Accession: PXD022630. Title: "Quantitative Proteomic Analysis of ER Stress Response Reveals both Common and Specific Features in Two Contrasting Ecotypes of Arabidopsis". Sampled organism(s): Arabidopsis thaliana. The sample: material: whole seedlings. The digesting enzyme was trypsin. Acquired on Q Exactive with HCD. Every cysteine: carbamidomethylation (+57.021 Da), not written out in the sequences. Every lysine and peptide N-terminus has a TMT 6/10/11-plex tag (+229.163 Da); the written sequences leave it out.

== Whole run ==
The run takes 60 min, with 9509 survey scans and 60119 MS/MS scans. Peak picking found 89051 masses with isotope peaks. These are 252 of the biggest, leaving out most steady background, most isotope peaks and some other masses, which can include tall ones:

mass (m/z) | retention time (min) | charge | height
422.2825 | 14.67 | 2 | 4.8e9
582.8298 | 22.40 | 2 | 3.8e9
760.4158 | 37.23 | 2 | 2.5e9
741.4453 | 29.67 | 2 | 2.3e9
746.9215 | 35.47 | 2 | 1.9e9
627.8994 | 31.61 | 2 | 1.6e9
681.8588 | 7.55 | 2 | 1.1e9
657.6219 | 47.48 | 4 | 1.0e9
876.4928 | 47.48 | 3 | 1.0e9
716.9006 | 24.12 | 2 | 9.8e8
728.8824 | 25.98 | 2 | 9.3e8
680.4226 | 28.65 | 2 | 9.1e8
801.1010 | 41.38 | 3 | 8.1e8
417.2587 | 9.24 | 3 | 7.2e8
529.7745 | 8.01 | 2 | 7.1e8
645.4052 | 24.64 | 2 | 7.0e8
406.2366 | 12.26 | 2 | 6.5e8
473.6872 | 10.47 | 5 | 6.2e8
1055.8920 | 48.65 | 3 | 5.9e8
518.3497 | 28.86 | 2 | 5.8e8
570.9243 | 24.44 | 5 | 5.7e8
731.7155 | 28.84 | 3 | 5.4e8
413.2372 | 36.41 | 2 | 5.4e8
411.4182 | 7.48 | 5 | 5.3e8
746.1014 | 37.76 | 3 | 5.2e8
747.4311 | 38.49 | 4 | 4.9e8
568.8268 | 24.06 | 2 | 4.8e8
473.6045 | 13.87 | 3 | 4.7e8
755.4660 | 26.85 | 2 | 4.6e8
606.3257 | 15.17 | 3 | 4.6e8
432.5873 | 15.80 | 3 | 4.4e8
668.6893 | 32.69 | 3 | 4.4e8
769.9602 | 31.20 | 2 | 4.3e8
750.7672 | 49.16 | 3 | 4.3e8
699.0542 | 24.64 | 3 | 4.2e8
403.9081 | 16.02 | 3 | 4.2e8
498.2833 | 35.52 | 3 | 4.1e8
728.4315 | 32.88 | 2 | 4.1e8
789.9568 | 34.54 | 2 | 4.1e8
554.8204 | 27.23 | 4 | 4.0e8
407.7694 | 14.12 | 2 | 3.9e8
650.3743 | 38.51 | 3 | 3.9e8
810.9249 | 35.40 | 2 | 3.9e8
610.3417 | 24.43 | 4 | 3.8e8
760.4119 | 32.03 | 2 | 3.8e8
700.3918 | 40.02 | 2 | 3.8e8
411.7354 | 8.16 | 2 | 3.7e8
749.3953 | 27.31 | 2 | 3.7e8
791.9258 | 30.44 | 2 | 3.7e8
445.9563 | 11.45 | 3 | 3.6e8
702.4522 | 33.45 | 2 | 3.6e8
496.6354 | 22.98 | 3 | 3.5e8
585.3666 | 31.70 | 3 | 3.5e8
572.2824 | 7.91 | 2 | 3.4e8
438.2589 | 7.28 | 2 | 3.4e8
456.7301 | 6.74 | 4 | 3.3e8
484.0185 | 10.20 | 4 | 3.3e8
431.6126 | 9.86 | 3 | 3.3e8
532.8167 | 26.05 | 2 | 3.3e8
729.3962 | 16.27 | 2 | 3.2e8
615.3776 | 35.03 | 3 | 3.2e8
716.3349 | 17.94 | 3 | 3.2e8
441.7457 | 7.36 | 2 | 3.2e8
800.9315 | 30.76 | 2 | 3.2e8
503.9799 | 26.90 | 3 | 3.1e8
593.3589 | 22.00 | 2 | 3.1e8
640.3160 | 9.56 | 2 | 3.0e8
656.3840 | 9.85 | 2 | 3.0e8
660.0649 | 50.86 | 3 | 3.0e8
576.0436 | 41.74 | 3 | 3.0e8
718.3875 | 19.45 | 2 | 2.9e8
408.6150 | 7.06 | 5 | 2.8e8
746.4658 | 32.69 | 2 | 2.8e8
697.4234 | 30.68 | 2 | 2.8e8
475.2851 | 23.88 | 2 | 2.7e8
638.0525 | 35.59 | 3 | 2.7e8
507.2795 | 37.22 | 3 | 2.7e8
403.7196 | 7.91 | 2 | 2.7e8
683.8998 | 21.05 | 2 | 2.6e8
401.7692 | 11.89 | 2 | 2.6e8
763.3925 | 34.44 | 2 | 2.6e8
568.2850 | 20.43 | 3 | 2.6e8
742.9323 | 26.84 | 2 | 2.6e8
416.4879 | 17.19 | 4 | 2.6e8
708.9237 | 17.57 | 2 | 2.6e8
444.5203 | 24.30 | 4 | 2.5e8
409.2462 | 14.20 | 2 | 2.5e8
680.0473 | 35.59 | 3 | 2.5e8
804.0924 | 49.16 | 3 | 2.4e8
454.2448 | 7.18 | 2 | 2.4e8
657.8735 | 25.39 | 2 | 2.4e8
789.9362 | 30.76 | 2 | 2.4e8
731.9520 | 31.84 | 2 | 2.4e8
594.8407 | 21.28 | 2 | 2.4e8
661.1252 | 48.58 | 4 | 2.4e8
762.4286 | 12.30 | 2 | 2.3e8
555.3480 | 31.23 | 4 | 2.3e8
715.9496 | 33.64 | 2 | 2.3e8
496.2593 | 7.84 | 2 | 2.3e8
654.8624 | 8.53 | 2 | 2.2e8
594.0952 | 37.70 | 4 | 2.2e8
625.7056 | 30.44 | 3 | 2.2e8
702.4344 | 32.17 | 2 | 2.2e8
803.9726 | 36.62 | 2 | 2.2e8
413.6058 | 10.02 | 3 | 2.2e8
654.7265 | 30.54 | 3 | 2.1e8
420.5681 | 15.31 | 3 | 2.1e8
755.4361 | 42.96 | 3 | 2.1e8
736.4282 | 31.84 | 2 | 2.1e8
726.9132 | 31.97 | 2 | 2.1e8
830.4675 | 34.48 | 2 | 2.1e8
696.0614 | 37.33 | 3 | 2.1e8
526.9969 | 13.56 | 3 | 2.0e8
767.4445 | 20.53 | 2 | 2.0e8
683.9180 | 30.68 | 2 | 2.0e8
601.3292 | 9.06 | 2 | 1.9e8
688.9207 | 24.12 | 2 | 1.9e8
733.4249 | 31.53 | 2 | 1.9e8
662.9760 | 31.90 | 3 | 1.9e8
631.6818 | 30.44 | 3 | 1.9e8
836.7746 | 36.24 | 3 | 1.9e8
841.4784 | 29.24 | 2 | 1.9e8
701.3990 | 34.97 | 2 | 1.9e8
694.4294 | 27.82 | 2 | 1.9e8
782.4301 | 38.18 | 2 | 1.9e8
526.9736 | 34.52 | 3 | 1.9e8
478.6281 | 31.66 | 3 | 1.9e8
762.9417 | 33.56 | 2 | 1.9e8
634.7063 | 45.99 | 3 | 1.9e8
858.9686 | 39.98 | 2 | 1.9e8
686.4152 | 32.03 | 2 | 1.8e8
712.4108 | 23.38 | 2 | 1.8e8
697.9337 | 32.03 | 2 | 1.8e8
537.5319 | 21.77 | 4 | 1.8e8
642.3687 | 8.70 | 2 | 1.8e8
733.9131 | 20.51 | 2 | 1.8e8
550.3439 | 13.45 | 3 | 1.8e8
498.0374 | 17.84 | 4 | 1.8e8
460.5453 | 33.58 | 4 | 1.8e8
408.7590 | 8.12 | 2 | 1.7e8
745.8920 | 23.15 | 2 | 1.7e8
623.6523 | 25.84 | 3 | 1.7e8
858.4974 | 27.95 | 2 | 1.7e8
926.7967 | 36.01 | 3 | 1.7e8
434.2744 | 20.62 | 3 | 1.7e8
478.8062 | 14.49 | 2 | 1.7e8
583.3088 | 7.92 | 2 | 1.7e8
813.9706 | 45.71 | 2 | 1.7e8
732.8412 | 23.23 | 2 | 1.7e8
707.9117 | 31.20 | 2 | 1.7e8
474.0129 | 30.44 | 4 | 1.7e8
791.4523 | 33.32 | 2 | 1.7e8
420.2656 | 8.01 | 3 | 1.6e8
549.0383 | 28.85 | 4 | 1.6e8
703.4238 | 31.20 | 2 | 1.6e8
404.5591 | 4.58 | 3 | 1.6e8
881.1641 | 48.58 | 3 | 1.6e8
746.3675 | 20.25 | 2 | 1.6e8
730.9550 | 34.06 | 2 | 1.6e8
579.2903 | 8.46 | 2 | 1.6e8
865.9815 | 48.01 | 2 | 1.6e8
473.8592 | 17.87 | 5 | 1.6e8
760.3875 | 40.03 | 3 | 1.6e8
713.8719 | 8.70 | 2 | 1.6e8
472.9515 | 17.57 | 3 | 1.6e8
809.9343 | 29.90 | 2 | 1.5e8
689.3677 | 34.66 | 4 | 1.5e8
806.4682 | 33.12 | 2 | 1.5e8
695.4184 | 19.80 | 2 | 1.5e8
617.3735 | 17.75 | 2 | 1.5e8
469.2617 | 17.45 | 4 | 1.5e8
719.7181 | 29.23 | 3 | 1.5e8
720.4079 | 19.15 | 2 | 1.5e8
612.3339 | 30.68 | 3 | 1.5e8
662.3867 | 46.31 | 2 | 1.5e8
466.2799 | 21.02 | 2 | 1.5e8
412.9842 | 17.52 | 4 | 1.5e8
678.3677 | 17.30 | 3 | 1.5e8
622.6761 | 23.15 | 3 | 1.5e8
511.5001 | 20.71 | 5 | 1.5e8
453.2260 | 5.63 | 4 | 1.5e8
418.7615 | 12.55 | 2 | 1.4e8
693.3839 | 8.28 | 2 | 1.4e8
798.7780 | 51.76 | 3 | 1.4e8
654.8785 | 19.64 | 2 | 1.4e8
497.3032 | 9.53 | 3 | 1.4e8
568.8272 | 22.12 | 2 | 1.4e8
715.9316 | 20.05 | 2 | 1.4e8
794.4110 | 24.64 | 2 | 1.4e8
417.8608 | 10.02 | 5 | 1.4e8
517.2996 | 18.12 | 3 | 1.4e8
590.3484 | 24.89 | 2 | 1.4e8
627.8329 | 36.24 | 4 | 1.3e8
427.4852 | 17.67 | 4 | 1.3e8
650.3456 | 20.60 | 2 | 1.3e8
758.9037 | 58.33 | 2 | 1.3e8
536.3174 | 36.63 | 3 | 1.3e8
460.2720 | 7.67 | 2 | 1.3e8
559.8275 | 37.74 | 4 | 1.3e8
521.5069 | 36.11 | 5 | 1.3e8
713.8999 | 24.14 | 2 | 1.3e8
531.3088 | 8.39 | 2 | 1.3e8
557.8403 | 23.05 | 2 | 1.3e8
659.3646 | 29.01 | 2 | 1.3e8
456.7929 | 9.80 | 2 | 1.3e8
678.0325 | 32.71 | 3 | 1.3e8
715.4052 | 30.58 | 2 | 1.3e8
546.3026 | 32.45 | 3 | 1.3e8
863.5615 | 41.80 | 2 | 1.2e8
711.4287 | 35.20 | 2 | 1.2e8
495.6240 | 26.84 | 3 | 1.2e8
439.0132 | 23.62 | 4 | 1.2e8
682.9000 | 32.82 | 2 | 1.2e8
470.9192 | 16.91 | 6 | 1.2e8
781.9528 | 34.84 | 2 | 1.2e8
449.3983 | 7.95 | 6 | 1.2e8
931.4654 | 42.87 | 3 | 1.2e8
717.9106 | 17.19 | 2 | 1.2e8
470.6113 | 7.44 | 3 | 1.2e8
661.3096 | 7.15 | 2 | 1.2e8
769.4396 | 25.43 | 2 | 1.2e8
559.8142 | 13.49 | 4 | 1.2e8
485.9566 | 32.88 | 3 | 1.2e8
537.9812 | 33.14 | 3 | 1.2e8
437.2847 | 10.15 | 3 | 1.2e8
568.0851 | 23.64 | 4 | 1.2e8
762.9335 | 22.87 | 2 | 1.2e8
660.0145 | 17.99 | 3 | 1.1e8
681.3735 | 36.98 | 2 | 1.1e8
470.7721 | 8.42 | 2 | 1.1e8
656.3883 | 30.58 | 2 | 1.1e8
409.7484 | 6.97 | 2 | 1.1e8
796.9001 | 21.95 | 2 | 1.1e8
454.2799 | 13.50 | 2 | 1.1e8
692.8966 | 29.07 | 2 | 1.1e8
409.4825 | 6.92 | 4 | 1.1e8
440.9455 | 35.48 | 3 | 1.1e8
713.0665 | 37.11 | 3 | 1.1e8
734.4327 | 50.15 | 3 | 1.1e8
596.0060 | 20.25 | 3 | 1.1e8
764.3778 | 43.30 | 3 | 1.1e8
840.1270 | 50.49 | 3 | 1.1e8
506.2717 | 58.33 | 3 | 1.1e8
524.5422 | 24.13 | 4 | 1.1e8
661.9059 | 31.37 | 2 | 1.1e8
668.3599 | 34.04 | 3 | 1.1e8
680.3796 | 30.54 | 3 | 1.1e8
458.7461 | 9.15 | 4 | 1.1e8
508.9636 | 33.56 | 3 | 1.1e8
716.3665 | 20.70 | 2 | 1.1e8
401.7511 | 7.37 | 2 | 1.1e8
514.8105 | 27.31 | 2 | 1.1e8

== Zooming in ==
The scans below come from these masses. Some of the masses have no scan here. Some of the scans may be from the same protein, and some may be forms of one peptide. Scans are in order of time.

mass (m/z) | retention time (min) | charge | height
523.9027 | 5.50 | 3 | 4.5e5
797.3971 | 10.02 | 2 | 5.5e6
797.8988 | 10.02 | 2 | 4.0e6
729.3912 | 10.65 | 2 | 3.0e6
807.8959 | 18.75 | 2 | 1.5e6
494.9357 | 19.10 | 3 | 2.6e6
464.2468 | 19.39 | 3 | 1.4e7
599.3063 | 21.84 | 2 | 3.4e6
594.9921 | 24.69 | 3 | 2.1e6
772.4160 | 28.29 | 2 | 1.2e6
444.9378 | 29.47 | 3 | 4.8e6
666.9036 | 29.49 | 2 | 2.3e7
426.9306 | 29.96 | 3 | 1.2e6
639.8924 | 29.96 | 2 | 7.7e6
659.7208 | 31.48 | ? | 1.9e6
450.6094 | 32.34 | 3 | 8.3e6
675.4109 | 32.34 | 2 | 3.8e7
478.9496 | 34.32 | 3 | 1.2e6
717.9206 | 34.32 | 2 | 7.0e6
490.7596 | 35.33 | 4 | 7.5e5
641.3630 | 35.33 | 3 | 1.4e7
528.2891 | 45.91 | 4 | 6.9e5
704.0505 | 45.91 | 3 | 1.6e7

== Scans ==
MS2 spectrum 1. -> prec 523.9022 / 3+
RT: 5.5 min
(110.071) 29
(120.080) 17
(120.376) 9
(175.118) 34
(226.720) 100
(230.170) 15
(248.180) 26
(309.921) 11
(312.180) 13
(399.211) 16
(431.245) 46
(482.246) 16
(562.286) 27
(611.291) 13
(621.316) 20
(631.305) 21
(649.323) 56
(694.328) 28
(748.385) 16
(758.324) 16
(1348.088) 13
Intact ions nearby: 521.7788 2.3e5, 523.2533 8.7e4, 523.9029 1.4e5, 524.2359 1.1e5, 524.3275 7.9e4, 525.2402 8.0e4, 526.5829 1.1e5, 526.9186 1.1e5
Best candidate: GSGMSVM[Oxidation]EM[Oxidation]SHR
Reliability: 99%
From: Phosphoserine aminotransferase 1, chloroplastic (PSAT1, Q96255) (or a close relative)
Annotation: {"175.118": "y1", "312.180": "y2", "399.211": "y3", "431.245": "b3", "562.286": "b4", "649.323": "b5", "748.385": "b6", "482.246": "y4-CH4SO", "611.291": "y5-CH4SO", "758.324": "y6-CH4SO", "631.305": "b5-H2O", "621.316": "a5", "110.071": "H immonium", "230.170": "intact tag"}

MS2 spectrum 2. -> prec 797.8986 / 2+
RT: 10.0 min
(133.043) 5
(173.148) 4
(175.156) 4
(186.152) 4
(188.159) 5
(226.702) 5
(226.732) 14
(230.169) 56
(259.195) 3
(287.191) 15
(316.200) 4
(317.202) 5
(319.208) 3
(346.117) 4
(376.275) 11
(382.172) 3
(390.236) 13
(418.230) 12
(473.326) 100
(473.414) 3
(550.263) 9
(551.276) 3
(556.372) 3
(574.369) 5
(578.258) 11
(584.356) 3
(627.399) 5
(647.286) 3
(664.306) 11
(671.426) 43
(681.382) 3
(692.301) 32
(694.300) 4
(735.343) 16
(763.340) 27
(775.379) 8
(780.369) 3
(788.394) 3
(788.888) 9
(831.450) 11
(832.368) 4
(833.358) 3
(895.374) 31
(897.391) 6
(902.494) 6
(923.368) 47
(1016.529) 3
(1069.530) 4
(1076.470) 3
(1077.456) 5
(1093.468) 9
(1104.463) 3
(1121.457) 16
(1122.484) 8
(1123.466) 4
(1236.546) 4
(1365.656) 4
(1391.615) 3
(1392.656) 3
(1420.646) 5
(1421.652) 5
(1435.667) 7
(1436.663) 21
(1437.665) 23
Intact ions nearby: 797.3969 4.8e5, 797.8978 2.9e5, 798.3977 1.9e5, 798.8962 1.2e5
Best candidate: GMCNACPTPK picked at isotope +1
Reliability: 99%
From: EP1-like glycoprotein 2 (At1g78830, Q9ZVA2)
Annotation: {"376.275": "y1", "473.326": "y2", "574.369": "y3", "671.426": "y4", "831.450": "y5", "902.494": "y6", "1016.529": "y7", "287.191": "b1", "418.230": "b2", "578.258": "b3", "692.301": "b4", "763.340": "b5", "923.368": "b6", "1121.457": "b8", "556.372": "y3-H2O", "259.195": "a1", "390.236": "a2", "550.263": "a3", "664.306": "a4", "735.343": "a5", "895.374": "a6", "1093.468": "a8", "788.394": "p-H2O(2+)", "788.888": "p-NH3(2+)", "346.117": "int CNA", "133.043": "C(cam) immonium", "230.169": "intact tag", "551.276": "a3 isotope"}

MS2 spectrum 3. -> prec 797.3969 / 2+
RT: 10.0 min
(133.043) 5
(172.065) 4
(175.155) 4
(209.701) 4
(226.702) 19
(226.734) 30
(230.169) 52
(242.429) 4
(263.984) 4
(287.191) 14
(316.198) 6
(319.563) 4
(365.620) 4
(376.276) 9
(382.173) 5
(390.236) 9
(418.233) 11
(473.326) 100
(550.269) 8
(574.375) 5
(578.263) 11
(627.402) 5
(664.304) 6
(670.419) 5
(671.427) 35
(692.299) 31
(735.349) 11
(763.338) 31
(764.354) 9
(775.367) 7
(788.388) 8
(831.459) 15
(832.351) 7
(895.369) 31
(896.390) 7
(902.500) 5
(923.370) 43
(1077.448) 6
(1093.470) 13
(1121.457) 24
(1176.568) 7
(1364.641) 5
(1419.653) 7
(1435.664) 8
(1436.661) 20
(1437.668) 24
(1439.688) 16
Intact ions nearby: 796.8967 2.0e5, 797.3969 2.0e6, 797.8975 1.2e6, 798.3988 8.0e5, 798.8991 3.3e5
Best candidate: GMCNACPTPK
Reliability: 99%
From: EP1-like glycoprotein 2 (At1g78830, Q9ZVA2)
Annotation: {"376.276": "y1", "473.326": "y2", "574.375": "y3", "671.427": "y4", "831.459": "y5", "902.500": "y6", "1176.568": "y8", "287.191": "b1", "418.233": "b2", "578.263": "b3", "692.299": "b4", "763.338": "b5", "923.370": "b6", "1121.457": "b8", "390.236": "a2", "550.269": "a3", "664.304": "a4", "735.349": "a5", "895.369": "a6", "1093.470": "a8", "788.388": "p-H2O(2+)", "133.043": "C(cam) immonium", "230.169": "intact tag", "764.354": "b5 isotope"}

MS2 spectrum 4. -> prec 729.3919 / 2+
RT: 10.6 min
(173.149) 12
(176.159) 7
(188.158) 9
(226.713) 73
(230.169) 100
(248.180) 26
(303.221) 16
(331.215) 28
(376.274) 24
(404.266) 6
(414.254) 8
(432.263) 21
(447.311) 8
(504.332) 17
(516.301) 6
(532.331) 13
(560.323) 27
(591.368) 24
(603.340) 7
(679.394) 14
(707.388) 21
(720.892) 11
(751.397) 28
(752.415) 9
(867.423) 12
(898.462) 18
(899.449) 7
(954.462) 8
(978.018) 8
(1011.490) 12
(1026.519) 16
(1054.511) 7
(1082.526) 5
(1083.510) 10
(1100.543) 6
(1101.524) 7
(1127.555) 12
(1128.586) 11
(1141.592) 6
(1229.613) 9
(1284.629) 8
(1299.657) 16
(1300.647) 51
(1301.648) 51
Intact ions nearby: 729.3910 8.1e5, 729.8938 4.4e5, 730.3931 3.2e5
Best candidate: TTQFCSGAK
Reliability: 99%
From: a variant or close relative of EP1-like glycoprotein 2 (At1g78830, Q9ZVA2)
Annotation: {"376.274": "y1", "447.311": "y2", "504.332": "y3", "591.368": "y4", "751.397": "y5", "898.462": "y6", "1026.519": "y7", "1127.555": "y8", "331.215": "b1", "432.263": "b2", "560.323": "b3", "707.388": "b4", "867.423": "b5", "954.462": "b6", "1011.490": "b7", "1082.526": "b8", "414.254": "b2-H2O", "303.221": "a1", "404.266": "a2", "532.331": "a3", "679.394": "a4", "1054.511": "a8", "720.892": "p-NH3(2+)", "230.169": "intact tag"}

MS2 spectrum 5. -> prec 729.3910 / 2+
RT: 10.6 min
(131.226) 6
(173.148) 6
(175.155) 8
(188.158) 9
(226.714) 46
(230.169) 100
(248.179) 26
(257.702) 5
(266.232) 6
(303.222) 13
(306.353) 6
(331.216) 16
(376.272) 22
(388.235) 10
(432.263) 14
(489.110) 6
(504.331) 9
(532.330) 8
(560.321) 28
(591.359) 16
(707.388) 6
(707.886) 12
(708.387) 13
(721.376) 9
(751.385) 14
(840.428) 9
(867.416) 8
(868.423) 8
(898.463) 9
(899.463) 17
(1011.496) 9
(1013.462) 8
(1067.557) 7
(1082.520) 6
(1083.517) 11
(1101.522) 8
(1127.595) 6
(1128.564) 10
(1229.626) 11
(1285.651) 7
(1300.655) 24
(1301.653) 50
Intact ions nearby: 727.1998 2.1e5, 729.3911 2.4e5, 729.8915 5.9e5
The same precursor as scan 4 and at about the same time. Shared peaks include that scan's b4, b5, b8, y1, y3, y4, y5 and y6.
Best candidate: TTQFCSGAK
Reliability: 99%
From: a variant or close relative of EP1-like glycoprotein 2 (At1g78830, Q9ZVA2)
Annotation: {"376.272": "y1", "504.331": "y3", "591.359": "y4", "751.385": "y5", "898.463": "y6", "331.216": "b1", "432.263": "b2", "560.321": "b3", "707.388": "b4", "867.416": "b5", "1082.520": "b8", "303.222": "a1", "532.330": "a3", "230.169": "intact tag", "868.423": "b5 isotope"}

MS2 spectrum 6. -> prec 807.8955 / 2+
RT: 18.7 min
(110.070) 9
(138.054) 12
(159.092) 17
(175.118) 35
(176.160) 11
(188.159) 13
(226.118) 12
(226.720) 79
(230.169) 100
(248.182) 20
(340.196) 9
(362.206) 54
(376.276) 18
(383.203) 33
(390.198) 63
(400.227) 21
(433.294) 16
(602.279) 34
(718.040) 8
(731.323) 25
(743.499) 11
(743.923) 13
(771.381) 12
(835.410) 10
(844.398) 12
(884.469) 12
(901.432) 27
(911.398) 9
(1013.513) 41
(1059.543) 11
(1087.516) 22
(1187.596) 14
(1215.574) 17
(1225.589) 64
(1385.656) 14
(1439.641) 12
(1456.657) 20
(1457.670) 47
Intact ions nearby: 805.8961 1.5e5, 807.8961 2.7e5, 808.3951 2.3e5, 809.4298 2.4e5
Best candidate: CPDELGWQPQR
Reliability: 99%
From: F28C11.8 (Q9LQD2)
Annotation: {"175.118": "y1", "400.227": "y3", "771.381": "y6", "884.469": "y7", "1013.513": "y8", "1225.589": "y10", "390.198": "b1", "602.279": "b3", "731.323": "b4", "844.398": "b5", "901.432": "b6", "1087.516": "b7", "1215.574": "b8", "383.203": "y3-NH3", "362.206": "a1", "226.118": "int QP", "159.092": "W immonium", "230.169": "intact tag"}

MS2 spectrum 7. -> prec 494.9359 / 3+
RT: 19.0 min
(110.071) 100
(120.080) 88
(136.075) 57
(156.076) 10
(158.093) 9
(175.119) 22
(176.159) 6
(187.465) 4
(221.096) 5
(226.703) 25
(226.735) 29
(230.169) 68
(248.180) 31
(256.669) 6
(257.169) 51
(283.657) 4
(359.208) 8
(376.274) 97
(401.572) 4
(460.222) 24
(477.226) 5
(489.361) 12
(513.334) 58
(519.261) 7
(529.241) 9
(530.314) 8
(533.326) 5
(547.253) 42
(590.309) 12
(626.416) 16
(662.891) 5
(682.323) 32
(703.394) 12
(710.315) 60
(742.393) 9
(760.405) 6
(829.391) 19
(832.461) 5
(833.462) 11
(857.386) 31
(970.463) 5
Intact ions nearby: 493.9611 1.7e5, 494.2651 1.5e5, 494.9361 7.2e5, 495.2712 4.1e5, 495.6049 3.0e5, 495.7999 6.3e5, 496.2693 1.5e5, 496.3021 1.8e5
Best candidate: DDSYFLHK
Reliability: 99%
From: Probable glucan 1,3-alpha-glucosidase (PSL5, Q9FN05)
Annotation: {"376.274": "y1", "513.334": "y2", "257.169": "y2(2+)", "626.416": "y3", "460.222": "b2", "547.253": "b3", "710.315": "b4", "857.386": "b5", "970.463": "b6", "529.241": "b3-H2O", "519.261": "a3", "682.323": "a4", "829.391": "a5", "110.071": "H immonium", "120.080": "F immonium", "136.075": "Y immonium", "230.169": "intact tag"}

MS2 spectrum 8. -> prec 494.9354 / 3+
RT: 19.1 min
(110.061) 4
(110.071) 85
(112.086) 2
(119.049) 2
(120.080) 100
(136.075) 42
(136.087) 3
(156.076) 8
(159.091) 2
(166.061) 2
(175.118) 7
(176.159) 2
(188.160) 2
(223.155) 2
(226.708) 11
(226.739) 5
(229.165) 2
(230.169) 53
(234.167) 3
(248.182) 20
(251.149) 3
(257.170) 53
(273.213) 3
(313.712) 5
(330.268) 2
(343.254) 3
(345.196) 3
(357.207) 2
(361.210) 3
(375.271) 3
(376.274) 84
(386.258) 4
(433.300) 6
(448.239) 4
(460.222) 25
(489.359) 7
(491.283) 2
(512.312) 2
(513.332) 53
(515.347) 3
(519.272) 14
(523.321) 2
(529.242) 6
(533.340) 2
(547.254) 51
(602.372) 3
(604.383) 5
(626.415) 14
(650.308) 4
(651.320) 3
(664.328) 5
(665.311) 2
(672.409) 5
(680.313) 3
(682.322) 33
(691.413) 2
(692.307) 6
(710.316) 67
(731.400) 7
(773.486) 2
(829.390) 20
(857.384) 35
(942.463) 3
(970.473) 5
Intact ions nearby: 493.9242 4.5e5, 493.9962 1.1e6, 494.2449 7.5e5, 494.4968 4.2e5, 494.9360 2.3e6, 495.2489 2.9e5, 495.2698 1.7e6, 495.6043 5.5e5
The same precursor as scan 7 and at about the same time. The peaks in common include scan 7's b3, b4, b5, b6, y1, y2, y2(2+) and y3.
Best candidate: DDSYFLHK
Reliability: 99%
From: Probable glucan 1,3-alpha-glucosidase (PSL5, Q9FN05)
Annotation: {"376.274": "y1", "513.332": "y2", "257.170": "y2(2+)", "626.415": "y3", "313.712": "y3(2+)", "773.486": "y4", "345.196": "b1", "460.222": "b2", "547.254": "b3", "710.316": "b4", "857.384": "b5", "970.473": "b6", "529.242": "b3-H2O", "692.307": "b4-H2O", "682.322": "a4", "829.390": "a5", "942.463": "a6", "223.155": "int LH-CO", "251.149": "int LH", "110.071": "H immonium", "120.080": "F immonium", "136.075": "Y immonium", "230.169": "intact tag"}

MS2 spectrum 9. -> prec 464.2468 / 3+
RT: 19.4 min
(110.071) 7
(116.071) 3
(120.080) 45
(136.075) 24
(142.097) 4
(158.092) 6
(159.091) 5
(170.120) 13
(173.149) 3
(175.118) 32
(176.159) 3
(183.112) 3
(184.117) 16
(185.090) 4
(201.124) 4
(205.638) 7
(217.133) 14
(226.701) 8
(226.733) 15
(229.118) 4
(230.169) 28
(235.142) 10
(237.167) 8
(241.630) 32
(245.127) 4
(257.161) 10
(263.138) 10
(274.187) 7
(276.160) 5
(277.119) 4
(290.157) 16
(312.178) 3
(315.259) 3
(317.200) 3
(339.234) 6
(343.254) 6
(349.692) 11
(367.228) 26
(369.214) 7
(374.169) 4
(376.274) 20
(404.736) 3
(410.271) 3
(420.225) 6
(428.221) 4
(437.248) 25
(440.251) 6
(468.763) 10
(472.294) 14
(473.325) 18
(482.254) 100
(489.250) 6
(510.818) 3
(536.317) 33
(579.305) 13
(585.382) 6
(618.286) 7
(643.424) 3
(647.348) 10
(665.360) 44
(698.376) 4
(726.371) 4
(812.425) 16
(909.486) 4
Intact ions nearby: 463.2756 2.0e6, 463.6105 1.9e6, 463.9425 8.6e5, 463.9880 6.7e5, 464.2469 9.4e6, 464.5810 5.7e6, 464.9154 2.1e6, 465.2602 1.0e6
Best candidate: HDPFEVYVR
Reliability: 99%
From: Probable glucan 1,3-alpha-glucosidase (PSL5, Q9FN05)
Annotation: {"175.118": "y1", "274.187": "y2", "437.248": "y3", "536.317": "y4", "665.360": "y5", "812.425": "y6", "909.486": "y7", "367.228": "b1", "184.117": "b1(2+)", "482.254": "b2", "241.630": "b2(2+)", "579.305": "b3", "290.157": "b3(2+)", "726.371": "b4", "158.092": "y1-NH3", "257.161": "y2-NH3", "420.225": "y3-NH3", "647.348": "y5-H2O", "339.234": "a1", "698.376": "a4", "201.124": "int EV-CO", "217.133": "int PF-CO", "229.118": "int EV", "235.142": "int VY-CO", "245.127": "int PF", "263.138": "int VY", "277.119": "int FE", "374.169": "int PFE", "110.071": "H immonium", "120.080": "F immonium", "136.075": "Y immonium", "230.169": "intact tag"}

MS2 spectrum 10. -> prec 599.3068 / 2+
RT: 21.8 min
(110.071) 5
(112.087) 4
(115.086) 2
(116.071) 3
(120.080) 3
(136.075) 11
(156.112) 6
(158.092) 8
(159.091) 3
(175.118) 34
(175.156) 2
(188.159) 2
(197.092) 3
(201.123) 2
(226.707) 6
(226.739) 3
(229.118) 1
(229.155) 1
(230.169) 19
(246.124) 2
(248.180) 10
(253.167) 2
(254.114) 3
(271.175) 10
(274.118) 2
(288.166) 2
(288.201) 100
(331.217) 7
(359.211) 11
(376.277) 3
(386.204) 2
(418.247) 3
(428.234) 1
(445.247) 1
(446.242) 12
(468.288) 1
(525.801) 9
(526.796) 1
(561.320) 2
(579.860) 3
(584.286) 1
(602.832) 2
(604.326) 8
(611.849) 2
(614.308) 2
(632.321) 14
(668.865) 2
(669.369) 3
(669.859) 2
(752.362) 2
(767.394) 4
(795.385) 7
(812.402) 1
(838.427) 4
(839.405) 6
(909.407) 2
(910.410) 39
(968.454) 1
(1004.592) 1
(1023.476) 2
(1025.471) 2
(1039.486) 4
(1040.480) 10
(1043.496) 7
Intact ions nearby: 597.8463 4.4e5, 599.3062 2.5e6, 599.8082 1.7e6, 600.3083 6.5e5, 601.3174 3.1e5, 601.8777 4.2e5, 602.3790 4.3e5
Best candidate: ESWYDLR
Reliability: 99%
From: Probable glucan 1,3-alpha-glucosidase (PSL5, Q9FN05)
Annotation: {"175.118": "y1", "288.201": "y2", "752.362": "y5", "839.405": "y6", "359.211": "b1", "446.242": "b2", "632.321": "b3", "795.385": "b4", "910.410": "b5", "158.092": "y1-NH3", "271.175": "y2-NH3", "386.204": "y3-NH3", "428.234": "b2-H2O", "614.308": "b3-H2O", "331.217": "a1", "418.247": "a2", "604.326": "a3", "767.394": "a4", "201.123": "int DL-CO", "229.118": "int DL", "246.124": "int SW-CO", "274.118": "int SW", "112.087": "R-NH3 immonium", "136.075": "Y immonium", "159.091": "W immonium", "230.169": "intact tag"}

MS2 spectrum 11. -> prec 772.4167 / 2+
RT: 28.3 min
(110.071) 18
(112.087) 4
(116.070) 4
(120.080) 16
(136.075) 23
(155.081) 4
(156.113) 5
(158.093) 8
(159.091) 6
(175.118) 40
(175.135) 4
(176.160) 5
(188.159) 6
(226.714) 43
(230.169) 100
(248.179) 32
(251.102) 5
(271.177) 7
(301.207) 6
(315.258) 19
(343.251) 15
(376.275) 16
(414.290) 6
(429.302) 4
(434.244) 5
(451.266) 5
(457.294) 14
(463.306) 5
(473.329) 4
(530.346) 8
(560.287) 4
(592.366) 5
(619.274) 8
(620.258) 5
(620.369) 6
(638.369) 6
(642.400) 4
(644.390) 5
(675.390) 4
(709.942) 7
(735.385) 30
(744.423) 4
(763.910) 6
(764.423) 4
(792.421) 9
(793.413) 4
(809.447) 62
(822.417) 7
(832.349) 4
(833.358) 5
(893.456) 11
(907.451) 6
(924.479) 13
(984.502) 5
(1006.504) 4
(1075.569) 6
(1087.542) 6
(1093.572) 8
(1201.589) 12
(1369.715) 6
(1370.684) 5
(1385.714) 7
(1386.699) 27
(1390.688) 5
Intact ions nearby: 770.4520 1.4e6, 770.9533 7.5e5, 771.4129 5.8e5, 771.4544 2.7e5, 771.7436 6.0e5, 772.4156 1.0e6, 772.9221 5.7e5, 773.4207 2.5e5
Best candidate: INYN[Deamidated]GTISYLR
Reliability: 99%
From: EP1-like glycoprotein 2 (At1g78830, Q9ZVA2) (or a close relative)
Annotation: {"175.118": "y1", "451.266": "y3", "809.447": "y7", "924.479": "y8", "1087.542": "y9", "1201.589": "y10", "343.251": "b1", "457.294": "b2", "620.369": "b3", "735.385": "b4", "792.421": "b5", "893.456": "b6", "1093.572": "b8", "1369.715": "b10", "158.093": "y1-NH3", "271.177": "y2-NH3", "434.244": "y3-NH3", "907.451": "y8-NH3", "1075.569": "b8-H2O", "315.258": "a1", "429.302": "a2", "592.366": "a3", "764.423": "a5", "763.910": "p-NH3(2+)", "251.102": "int SY", "112.087": "R-NH3 immonium", "136.075": "Y immonium", "230.169": "intact tag", "793.413": "b5 isotope"}

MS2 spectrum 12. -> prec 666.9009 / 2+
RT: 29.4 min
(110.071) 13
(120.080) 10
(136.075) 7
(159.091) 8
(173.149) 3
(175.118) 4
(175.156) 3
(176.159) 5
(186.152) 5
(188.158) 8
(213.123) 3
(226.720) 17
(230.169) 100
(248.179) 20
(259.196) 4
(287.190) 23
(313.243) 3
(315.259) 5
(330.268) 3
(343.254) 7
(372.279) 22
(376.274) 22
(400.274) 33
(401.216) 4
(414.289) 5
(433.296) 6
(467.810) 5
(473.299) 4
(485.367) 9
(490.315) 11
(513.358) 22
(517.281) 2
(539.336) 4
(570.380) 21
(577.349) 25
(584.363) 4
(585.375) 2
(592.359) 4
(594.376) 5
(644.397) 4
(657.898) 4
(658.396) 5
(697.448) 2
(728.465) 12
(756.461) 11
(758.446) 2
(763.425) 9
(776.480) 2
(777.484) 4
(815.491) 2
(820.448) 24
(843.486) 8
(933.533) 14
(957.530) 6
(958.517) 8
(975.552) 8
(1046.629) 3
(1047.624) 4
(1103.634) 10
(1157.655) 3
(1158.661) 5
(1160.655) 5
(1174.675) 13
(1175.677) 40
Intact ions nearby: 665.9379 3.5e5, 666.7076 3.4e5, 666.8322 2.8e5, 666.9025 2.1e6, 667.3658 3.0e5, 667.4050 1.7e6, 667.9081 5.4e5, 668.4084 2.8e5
Best candidate: GLLGWSNK
Reliability: 99%
From: a variant or close relative of EP1-like glycoprotein 2 (At1g78830, Q9ZVA2)
Annotation: {"376.274": "y1", "490.315": "y2", "577.349": "y3", "763.425": "y4", "820.448": "y5", "933.533": "y6", "287.190": "b1", "400.274": "b2", "513.358": "b3", "570.380": "b4", "756.461": "b5", "843.486": "b6", "957.530": "b7", "259.196": "a1", "372.279": "a2", "485.367": "a3", "728.465": "a5", "815.491": "a6", "657.898": "p-H2O(2+)", "658.396": "p-NH3(2+)", "159.091": "W immonium", "230.169": "intact tag"}

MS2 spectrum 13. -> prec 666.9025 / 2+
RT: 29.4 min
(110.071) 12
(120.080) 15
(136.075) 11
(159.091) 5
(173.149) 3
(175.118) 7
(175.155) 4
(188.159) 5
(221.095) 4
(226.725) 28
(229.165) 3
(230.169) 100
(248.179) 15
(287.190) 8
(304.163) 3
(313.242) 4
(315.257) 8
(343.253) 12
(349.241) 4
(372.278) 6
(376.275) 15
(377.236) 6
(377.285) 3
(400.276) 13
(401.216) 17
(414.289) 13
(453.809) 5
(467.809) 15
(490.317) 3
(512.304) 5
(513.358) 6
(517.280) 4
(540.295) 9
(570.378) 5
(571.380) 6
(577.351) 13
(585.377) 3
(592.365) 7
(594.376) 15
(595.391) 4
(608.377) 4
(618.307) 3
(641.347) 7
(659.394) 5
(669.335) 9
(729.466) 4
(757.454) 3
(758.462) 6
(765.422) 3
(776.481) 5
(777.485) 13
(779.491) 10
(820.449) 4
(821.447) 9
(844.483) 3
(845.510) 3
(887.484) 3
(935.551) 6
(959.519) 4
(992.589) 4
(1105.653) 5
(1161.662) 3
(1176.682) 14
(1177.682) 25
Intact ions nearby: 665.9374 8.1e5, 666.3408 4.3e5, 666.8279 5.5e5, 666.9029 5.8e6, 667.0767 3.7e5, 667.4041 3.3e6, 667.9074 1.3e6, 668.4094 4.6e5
The same precursor as scan 12 and at about the same time. Shared peaks include scan 12's b1, b2, b3, b4, y1, y2, y3 and y5.
Best candidate: GLLGWSNK
Reliability: 90%
From: a variant or close relative of EP1-like glycoprotein 2 (At1g78830, Q9ZVA2)
Annotation: {"376.275": "y1", "490.317": "y2", "577.351": "y3", "820.449": "y5", "287.190": "b1", "400.276": "b2", "513.358": "b3", "570.378": "b4", "372.278": "a2", "159.091": "W immonium", "230.169": "intact tag", "377.285": "y1 isotope"}

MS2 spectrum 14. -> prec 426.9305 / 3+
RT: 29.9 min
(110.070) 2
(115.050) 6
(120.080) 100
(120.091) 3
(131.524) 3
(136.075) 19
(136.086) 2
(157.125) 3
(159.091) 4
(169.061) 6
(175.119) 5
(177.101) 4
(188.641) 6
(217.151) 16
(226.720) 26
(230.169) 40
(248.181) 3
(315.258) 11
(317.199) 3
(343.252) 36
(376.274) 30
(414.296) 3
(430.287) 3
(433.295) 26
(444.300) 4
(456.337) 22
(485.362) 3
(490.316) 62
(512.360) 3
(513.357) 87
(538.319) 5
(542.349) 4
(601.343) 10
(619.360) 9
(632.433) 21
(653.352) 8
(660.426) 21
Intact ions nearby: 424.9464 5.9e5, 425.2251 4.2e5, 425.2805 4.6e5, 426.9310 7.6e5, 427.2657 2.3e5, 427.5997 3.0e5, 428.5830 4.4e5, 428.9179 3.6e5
Best candidate: LLGFEGGK
Reliability: 99%
From: hypothetical protein (AT9943_LOCUS18922, A0A7G2FBZ1)
Annotation: {"376.274": "y1", "188.641": "y1(2+)", "433.295": "y2", "217.151": "y2(2+)", "490.316": "y3", "619.360": "y4", "343.252": "b1", "456.337": "b2", "513.357": "b3", "660.426": "b4", "601.343": "y4-H2O", "315.258": "a1", "485.362": "a3", "632.433": "a4", "115.050": "int GG", "120.080": "F immonium", "230.169": "intact tag"}

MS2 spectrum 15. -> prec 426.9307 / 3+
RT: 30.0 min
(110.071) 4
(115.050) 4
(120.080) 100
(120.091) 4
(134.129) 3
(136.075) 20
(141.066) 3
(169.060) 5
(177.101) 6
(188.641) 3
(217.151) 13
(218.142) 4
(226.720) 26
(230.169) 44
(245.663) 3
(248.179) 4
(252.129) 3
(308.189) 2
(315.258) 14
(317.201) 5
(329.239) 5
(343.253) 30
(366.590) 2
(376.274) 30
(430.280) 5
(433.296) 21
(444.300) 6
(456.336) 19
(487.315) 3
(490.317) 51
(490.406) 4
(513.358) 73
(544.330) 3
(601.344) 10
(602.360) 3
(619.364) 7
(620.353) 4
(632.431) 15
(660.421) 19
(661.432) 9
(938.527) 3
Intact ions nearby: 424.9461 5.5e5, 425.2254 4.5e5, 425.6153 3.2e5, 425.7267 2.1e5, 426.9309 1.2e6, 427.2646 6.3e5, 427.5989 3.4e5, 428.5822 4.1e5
The same precursor as scan 14 and at about the same time. The peaks in common include that scan's b3, b4, y1, y1(2+), y2, y2(2+), y3 and y4.
Best candidate: LLGFEGGK
Reliability: 99%
From: hypothetical protein (AT9943_LOCUS18922, A0A7G2FBZ1)
Annotation: {"376.274": "y1", "188.641": "y1(2+)", "433.296": "y2", "217.151": "y2(2+)", "490.317": "y3", "245.663": "y3(2+)", "619.364": "y4", "343.253": "b1", "456.336": "b2", "513.358": "b3", "660.421": "b4", "601.344": "y4-H2O", "315.258": "a1", "632.431": "a4", "115.050": "int GG", "120.080": "F immonium", "230.169": "intact tag", "661.432": "b4 isotope"}

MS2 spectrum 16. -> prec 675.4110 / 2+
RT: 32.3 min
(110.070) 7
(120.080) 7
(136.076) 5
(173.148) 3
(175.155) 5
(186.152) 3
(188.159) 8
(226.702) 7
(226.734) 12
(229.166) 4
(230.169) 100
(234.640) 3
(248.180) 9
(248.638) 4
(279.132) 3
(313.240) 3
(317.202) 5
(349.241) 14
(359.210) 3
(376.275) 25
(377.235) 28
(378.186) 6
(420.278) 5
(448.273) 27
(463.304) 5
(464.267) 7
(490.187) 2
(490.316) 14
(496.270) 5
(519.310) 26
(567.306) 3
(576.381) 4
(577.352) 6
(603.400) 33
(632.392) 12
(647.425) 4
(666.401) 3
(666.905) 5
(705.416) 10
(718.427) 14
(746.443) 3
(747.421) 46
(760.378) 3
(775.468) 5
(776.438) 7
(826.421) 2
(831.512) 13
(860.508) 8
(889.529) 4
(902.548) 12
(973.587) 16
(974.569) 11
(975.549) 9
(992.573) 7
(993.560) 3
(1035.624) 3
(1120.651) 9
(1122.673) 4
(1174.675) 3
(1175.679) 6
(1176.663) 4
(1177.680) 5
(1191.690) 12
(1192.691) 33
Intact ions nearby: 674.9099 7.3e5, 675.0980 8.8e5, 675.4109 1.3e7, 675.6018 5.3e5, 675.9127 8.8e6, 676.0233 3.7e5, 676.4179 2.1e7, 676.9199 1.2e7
Best candidate: FAALDLNK
Reliability: 99%
From: hypothetical protein (At2g44310, A0A178VQV6)
Annotation: {"376.275": "y1", "490.316": "y2", "603.400": "y3", "718.427": "y4", "831.512": "y5", "902.548": "y6", "973.587": "y7", "377.235": "b1", "448.273": "b2", "519.310": "b3", "632.392": "b4", "747.421": "b5", "860.508": "b6", "349.241": "a1", "420.278": "a2", "666.401": "p-H2O(2+)", "120.080": "F immonium", "230.169": "intact tag"}

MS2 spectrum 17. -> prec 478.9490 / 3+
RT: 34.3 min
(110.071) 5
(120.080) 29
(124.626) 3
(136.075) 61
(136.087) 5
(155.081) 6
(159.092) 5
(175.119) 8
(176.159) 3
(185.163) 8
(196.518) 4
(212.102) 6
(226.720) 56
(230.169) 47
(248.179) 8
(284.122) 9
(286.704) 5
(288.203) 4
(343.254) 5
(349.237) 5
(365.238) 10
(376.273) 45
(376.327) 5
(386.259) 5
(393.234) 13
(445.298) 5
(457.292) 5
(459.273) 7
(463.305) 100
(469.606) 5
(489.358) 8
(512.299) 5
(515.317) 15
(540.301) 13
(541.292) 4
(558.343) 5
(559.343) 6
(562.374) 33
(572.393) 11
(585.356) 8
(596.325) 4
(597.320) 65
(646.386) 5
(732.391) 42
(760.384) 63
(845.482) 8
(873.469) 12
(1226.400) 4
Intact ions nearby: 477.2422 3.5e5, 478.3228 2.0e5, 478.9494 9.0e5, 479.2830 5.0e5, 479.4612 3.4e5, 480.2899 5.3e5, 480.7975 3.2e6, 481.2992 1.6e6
Best candidate: YFGYLVSK
Reliability: 99%
From: Probable UDP-arabinopyranose mutase 5 (RGP5, Q9FFD2)
Annotation: {"376.273": "y1", "463.305": "y2", "562.374": "y3", "393.234": "b1", "540.301": "b2", "597.320": "b3", "760.384": "b4", "873.469": "b5", "445.298": "y2-H2O", "365.238": "a1", "512.299": "a2", "732.391": "a4", "845.482": "a5", "120.080": "F immonium", "136.075": "Y immonium", "230.169": "intact tag"}

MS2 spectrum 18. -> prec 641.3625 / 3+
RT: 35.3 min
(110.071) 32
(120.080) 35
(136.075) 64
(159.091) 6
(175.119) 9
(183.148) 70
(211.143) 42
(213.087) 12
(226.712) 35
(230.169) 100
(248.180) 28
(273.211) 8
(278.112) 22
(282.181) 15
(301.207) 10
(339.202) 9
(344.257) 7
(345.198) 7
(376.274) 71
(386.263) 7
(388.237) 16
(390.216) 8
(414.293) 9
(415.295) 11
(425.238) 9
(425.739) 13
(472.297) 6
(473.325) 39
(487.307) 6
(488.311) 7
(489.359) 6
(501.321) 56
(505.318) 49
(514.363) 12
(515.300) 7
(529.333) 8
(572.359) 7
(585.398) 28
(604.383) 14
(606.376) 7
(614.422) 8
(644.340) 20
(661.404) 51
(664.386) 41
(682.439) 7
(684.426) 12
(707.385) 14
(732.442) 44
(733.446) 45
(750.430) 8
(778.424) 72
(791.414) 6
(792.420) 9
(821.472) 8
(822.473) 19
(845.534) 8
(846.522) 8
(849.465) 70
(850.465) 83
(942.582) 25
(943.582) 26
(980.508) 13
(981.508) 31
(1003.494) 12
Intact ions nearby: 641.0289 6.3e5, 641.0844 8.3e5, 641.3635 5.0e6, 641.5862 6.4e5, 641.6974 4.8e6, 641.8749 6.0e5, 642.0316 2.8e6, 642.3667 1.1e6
Best candidate: ASIYNAMPLAGVEK
Reliability: 99%
From: Phosphoserine aminotransferase 1, chloroplastic (PSAT1, Q96255) (or a close relative)
Annotation: {"376.274": "y1", "505.318": "y2", "604.383": "y3", "661.404": "y4", "732.442": "y5", "845.534": "y6", "942.582": "y7", "301.207": "b1", "388.237": "b2", "501.321": "b3", "664.386": "b4", "778.424": "b5", "849.465": "b6", "980.508": "b7", "487.307": "y2-H2O", "273.211": "a1", "473.325": "a3", "750.430": "a5", "821.472": "a6", "183.148": "int PL-CO", "211.143": "int PL", "278.112": "int YN", "282.181": "int PLA", "339.202": "int PLAG", "136.075": "Y immonium", "230.169": "intact tag", "846.522": "y6 isotope", "943.582": "y7 isotope"}

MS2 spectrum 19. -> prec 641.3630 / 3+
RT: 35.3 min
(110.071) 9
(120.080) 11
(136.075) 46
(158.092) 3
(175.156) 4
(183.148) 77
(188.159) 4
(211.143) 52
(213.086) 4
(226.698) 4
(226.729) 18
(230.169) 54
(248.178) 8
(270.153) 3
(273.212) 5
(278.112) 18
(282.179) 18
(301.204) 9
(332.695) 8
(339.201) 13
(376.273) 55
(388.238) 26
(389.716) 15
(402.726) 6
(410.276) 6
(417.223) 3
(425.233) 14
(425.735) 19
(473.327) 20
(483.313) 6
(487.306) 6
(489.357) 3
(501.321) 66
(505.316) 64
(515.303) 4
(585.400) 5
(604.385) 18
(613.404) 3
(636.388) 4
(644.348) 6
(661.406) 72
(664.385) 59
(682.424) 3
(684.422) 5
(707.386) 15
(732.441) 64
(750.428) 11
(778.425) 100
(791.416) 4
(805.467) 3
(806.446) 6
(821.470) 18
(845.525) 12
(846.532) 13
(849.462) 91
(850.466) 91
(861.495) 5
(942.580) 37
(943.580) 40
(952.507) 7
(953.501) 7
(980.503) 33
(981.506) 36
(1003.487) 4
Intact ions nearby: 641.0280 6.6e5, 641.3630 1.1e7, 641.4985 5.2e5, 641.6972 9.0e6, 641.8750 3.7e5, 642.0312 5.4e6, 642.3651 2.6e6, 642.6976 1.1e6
The same precursor as scan 18 and at about the same time. Recurring here: scan 18's b7, y1, y2, y3, y4, y5, y6 and y7.
Best candidate: ASIYNAMPLAGVEK
Reliability: 99%
From: Phosphoserine aminotransferase 1, chloroplastic (PSAT1, Q96255) (or a close relative)
Annotation: {"376.273": "y1", "505.316": "y2", "604.385": "y3", "661.406": "y4", "732.441": "y5", "845.525": "y6", "942.580": "y7", "301.204": "b1", "388.238": "b2", "501.321": "b3", "664.385": "b4", "778.425": "b5", "849.462": "b6", "980.503": "b7", "487.306": "y2-H2O", "483.313": "b3-H2O", "273.212": "a1", "473.327": "a3", "636.388": "a4", "750.428": "a5", "821.470": "a6", "952.507": "a7", "183.148": "int PL-CO", "211.143": "int PL", "278.112": "int YN", "282.179": "int PLA", "339.201": "int PLAG", "136.075": "Y immonium", "230.169": "intact tag", "850.466": "b6 isotope", "943.580": "y7 isotope", "953.501": "a7 isotope", "981.506": "b7 isotope"}

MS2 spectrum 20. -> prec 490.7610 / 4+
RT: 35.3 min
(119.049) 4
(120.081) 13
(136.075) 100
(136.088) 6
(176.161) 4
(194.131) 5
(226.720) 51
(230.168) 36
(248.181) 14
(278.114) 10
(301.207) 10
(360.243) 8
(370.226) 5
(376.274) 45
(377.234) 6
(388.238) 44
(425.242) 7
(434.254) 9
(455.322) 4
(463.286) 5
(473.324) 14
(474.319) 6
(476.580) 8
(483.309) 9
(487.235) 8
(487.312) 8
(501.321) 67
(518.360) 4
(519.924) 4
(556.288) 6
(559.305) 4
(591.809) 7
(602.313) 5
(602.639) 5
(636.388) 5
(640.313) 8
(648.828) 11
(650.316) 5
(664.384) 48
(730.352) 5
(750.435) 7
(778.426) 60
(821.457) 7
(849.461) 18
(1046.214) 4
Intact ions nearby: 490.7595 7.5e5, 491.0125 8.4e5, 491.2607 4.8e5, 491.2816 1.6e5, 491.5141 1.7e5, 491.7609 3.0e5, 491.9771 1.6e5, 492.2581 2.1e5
Relative to scan 19, this peptide measures about 37.95 Da heavier. The peaks in common include scan 19's b1, b2, b3, b4, b5, b6 and y1.
Best candidate: ASIYNAMPLAGVEK, carrying a calcium ion in place of two protons (+37.947 Da) at an undetermined site
Reliability: 90%
From: Phosphoserine aminotransferase 1, chloroplastic (PSAT1, Q96255) (or a close relative)
Annotation: {"376.274": "y1", "556.288": "y8(2+)", "591.809": "y9(2+)", "648.828": "y10(2+)", "730.352": "y11(2+)", "301.207": "b1", "388.238": "b2", "501.321": "b3", "664.384": "b4", "778.426": "b5", "849.461": "b6", "640.313": "y10-NH3(2+)", "370.226": "b2-H2O", "483.309": "b3-H2O", "360.243": "a2", "473.324": "a3", "636.388": "a4", "750.435": "a5", "821.457": "a6", "278.114": "int YN", "136.075": "Y immonium", "230.168": "intact tag", "474.319": "a3 isotope"}

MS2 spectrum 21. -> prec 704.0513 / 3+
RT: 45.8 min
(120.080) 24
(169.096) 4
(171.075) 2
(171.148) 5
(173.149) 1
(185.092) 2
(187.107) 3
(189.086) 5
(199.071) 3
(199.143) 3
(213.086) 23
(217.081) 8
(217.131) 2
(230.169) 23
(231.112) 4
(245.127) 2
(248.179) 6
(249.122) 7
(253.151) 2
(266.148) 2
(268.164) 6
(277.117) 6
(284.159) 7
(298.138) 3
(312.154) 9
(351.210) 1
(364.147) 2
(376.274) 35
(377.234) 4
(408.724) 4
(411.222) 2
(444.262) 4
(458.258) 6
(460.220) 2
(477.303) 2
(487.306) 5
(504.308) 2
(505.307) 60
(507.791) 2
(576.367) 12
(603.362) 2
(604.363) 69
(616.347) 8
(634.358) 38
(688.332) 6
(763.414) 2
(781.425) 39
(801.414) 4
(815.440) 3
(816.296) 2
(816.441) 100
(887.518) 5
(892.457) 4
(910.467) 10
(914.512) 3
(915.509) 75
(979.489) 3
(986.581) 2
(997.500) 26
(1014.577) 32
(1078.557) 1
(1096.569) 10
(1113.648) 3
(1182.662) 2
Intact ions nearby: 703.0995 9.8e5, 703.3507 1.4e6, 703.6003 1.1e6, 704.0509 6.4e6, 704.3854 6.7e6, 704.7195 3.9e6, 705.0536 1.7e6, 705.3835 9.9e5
Best candidate: FQVPDVVVSEFEEK
Reliability: 99%
From: Probable glucan 1,3-alpha-glucosidase (PSL5, Q9FN05)
Annotation: {"376.274": "y1", "634.358": "y3", "781.425": "y4", "910.467": "y5", "997.500": "y6", "1096.569": "y7", "377.234": "b1", "604.363": "b3", "816.441": "b5", "915.509": "b6", "1014.577": "b7", "1113.648": "b8", "487.306": "y2-H2O", "616.347": "y3-H2O", "763.414": "y4-H2O", "892.457": "y5-H2O", "979.489": "y6-H2O", "1078.557": "y7-H2O", "1182.662": "b9-H2O", "477.303": "a2", "576.367": "a3", "887.518": "a6", "986.581": "a7", "169.096": "int VS-H2O", "171.148": "int VV-CO", "185.092": "int PD-CO", "187.107": "int VS", "189.086": "int SE-CO", "199.071": "int SE-H2O", "199.143": "int VV", "213.086": "int PD", "217.081": "int SE", "249.122": "int EF-CO", "277.117": "int EF", "312.154": "int VPD", "364.147": "int SEF", "411.222": "int VPDV", "120.080": "F immonium", "230.169": "intact tag"}

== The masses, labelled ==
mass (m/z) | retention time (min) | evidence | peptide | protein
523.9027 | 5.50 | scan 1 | GSGMSVM[Oxidation]EM[Oxidation]SHR | PSAT1 (or a close relative)
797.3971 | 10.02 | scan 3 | GMCNACPTPK | At1g78830
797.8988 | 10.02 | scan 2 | GMCNACPTPK picked at isotope +1 | At1g78830
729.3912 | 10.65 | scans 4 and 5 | TTQFCSGAK | a variant or close relative of At1g78830
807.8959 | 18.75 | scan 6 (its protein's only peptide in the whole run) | CPDELGWQPQR | F28C11.8 (Q9LQD2) (rests on one peptide)
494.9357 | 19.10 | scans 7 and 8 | DDSYFLHK | PSL5
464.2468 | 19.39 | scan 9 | HDPFEVYVR | PSL5
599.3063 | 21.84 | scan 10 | ESWYDLR | PSL5
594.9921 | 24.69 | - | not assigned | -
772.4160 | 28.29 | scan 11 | INYN[Deamidated]GTISYLR | At1g78830 (or a close relative)
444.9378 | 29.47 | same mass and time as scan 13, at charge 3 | GLLGWSNK | a variant or close relative of At1g78830
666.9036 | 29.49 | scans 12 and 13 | GLLGWSNK | a variant or close relative of At1g78830
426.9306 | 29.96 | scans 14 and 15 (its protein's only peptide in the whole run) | LLGFEGGK | hypothetical protein (A0A7G2FBZ1) (rests on one peptide)
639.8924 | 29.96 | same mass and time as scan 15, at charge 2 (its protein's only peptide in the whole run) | LLGFEGGK | hypothetical protein (A0A7G2FBZ1) (rests on one peptide)
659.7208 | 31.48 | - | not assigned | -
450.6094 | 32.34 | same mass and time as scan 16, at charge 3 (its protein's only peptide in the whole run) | FAALDLNK | hypothetical protein (A0A178VQV6) (rests on one peptide)
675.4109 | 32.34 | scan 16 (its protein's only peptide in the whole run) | FAALDLNK | hypothetical protein (A0A178VQV6) (rests on one peptide)
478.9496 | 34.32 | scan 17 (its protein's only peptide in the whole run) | YFGYLVSK | RGP5 (rests on one peptide)
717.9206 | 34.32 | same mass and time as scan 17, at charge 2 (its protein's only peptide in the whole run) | YFGYLVSK | RGP5 (rests on one peptide)
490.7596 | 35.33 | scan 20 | ASIYNAMPLAGVEK with a calcium ion in place of two protons (+37.947 Da) (unlocalised) | PSAT1 (or a close relative)
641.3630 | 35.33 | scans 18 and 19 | ASIYNAMPLAGVEK | PSAT1 (or a close relative)
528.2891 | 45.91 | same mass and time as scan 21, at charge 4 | FQVPDVVVSEFEEK | PSL5
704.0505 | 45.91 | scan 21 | FQVPDVVVSEFEEK | PSL5

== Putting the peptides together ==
- Scans 1, 18, 19 and 20: 2 peptides of Phosphoserine aminotransferase 1, chloroplastic (PSAT1, Q96255). These scans cover residues 100-111 and 404-417 of its 430 residues. Each could also come from a close relative.
- Scans 2, 3, 4, 5, 11, 12 and 13: 4 peptides of EP1-like glycoprotein 2 (At1g78830, Q9ZVA2) or of its close relatives.
- Scans 7, 8, 9, 10 and 21: 4 peptides of Probable glucan 1,3-alpha-glucosidase (PSL5, Q9FN05). These scans cover residues 109-122, 156-164, 444-451 and 743-749 of its 921 residues.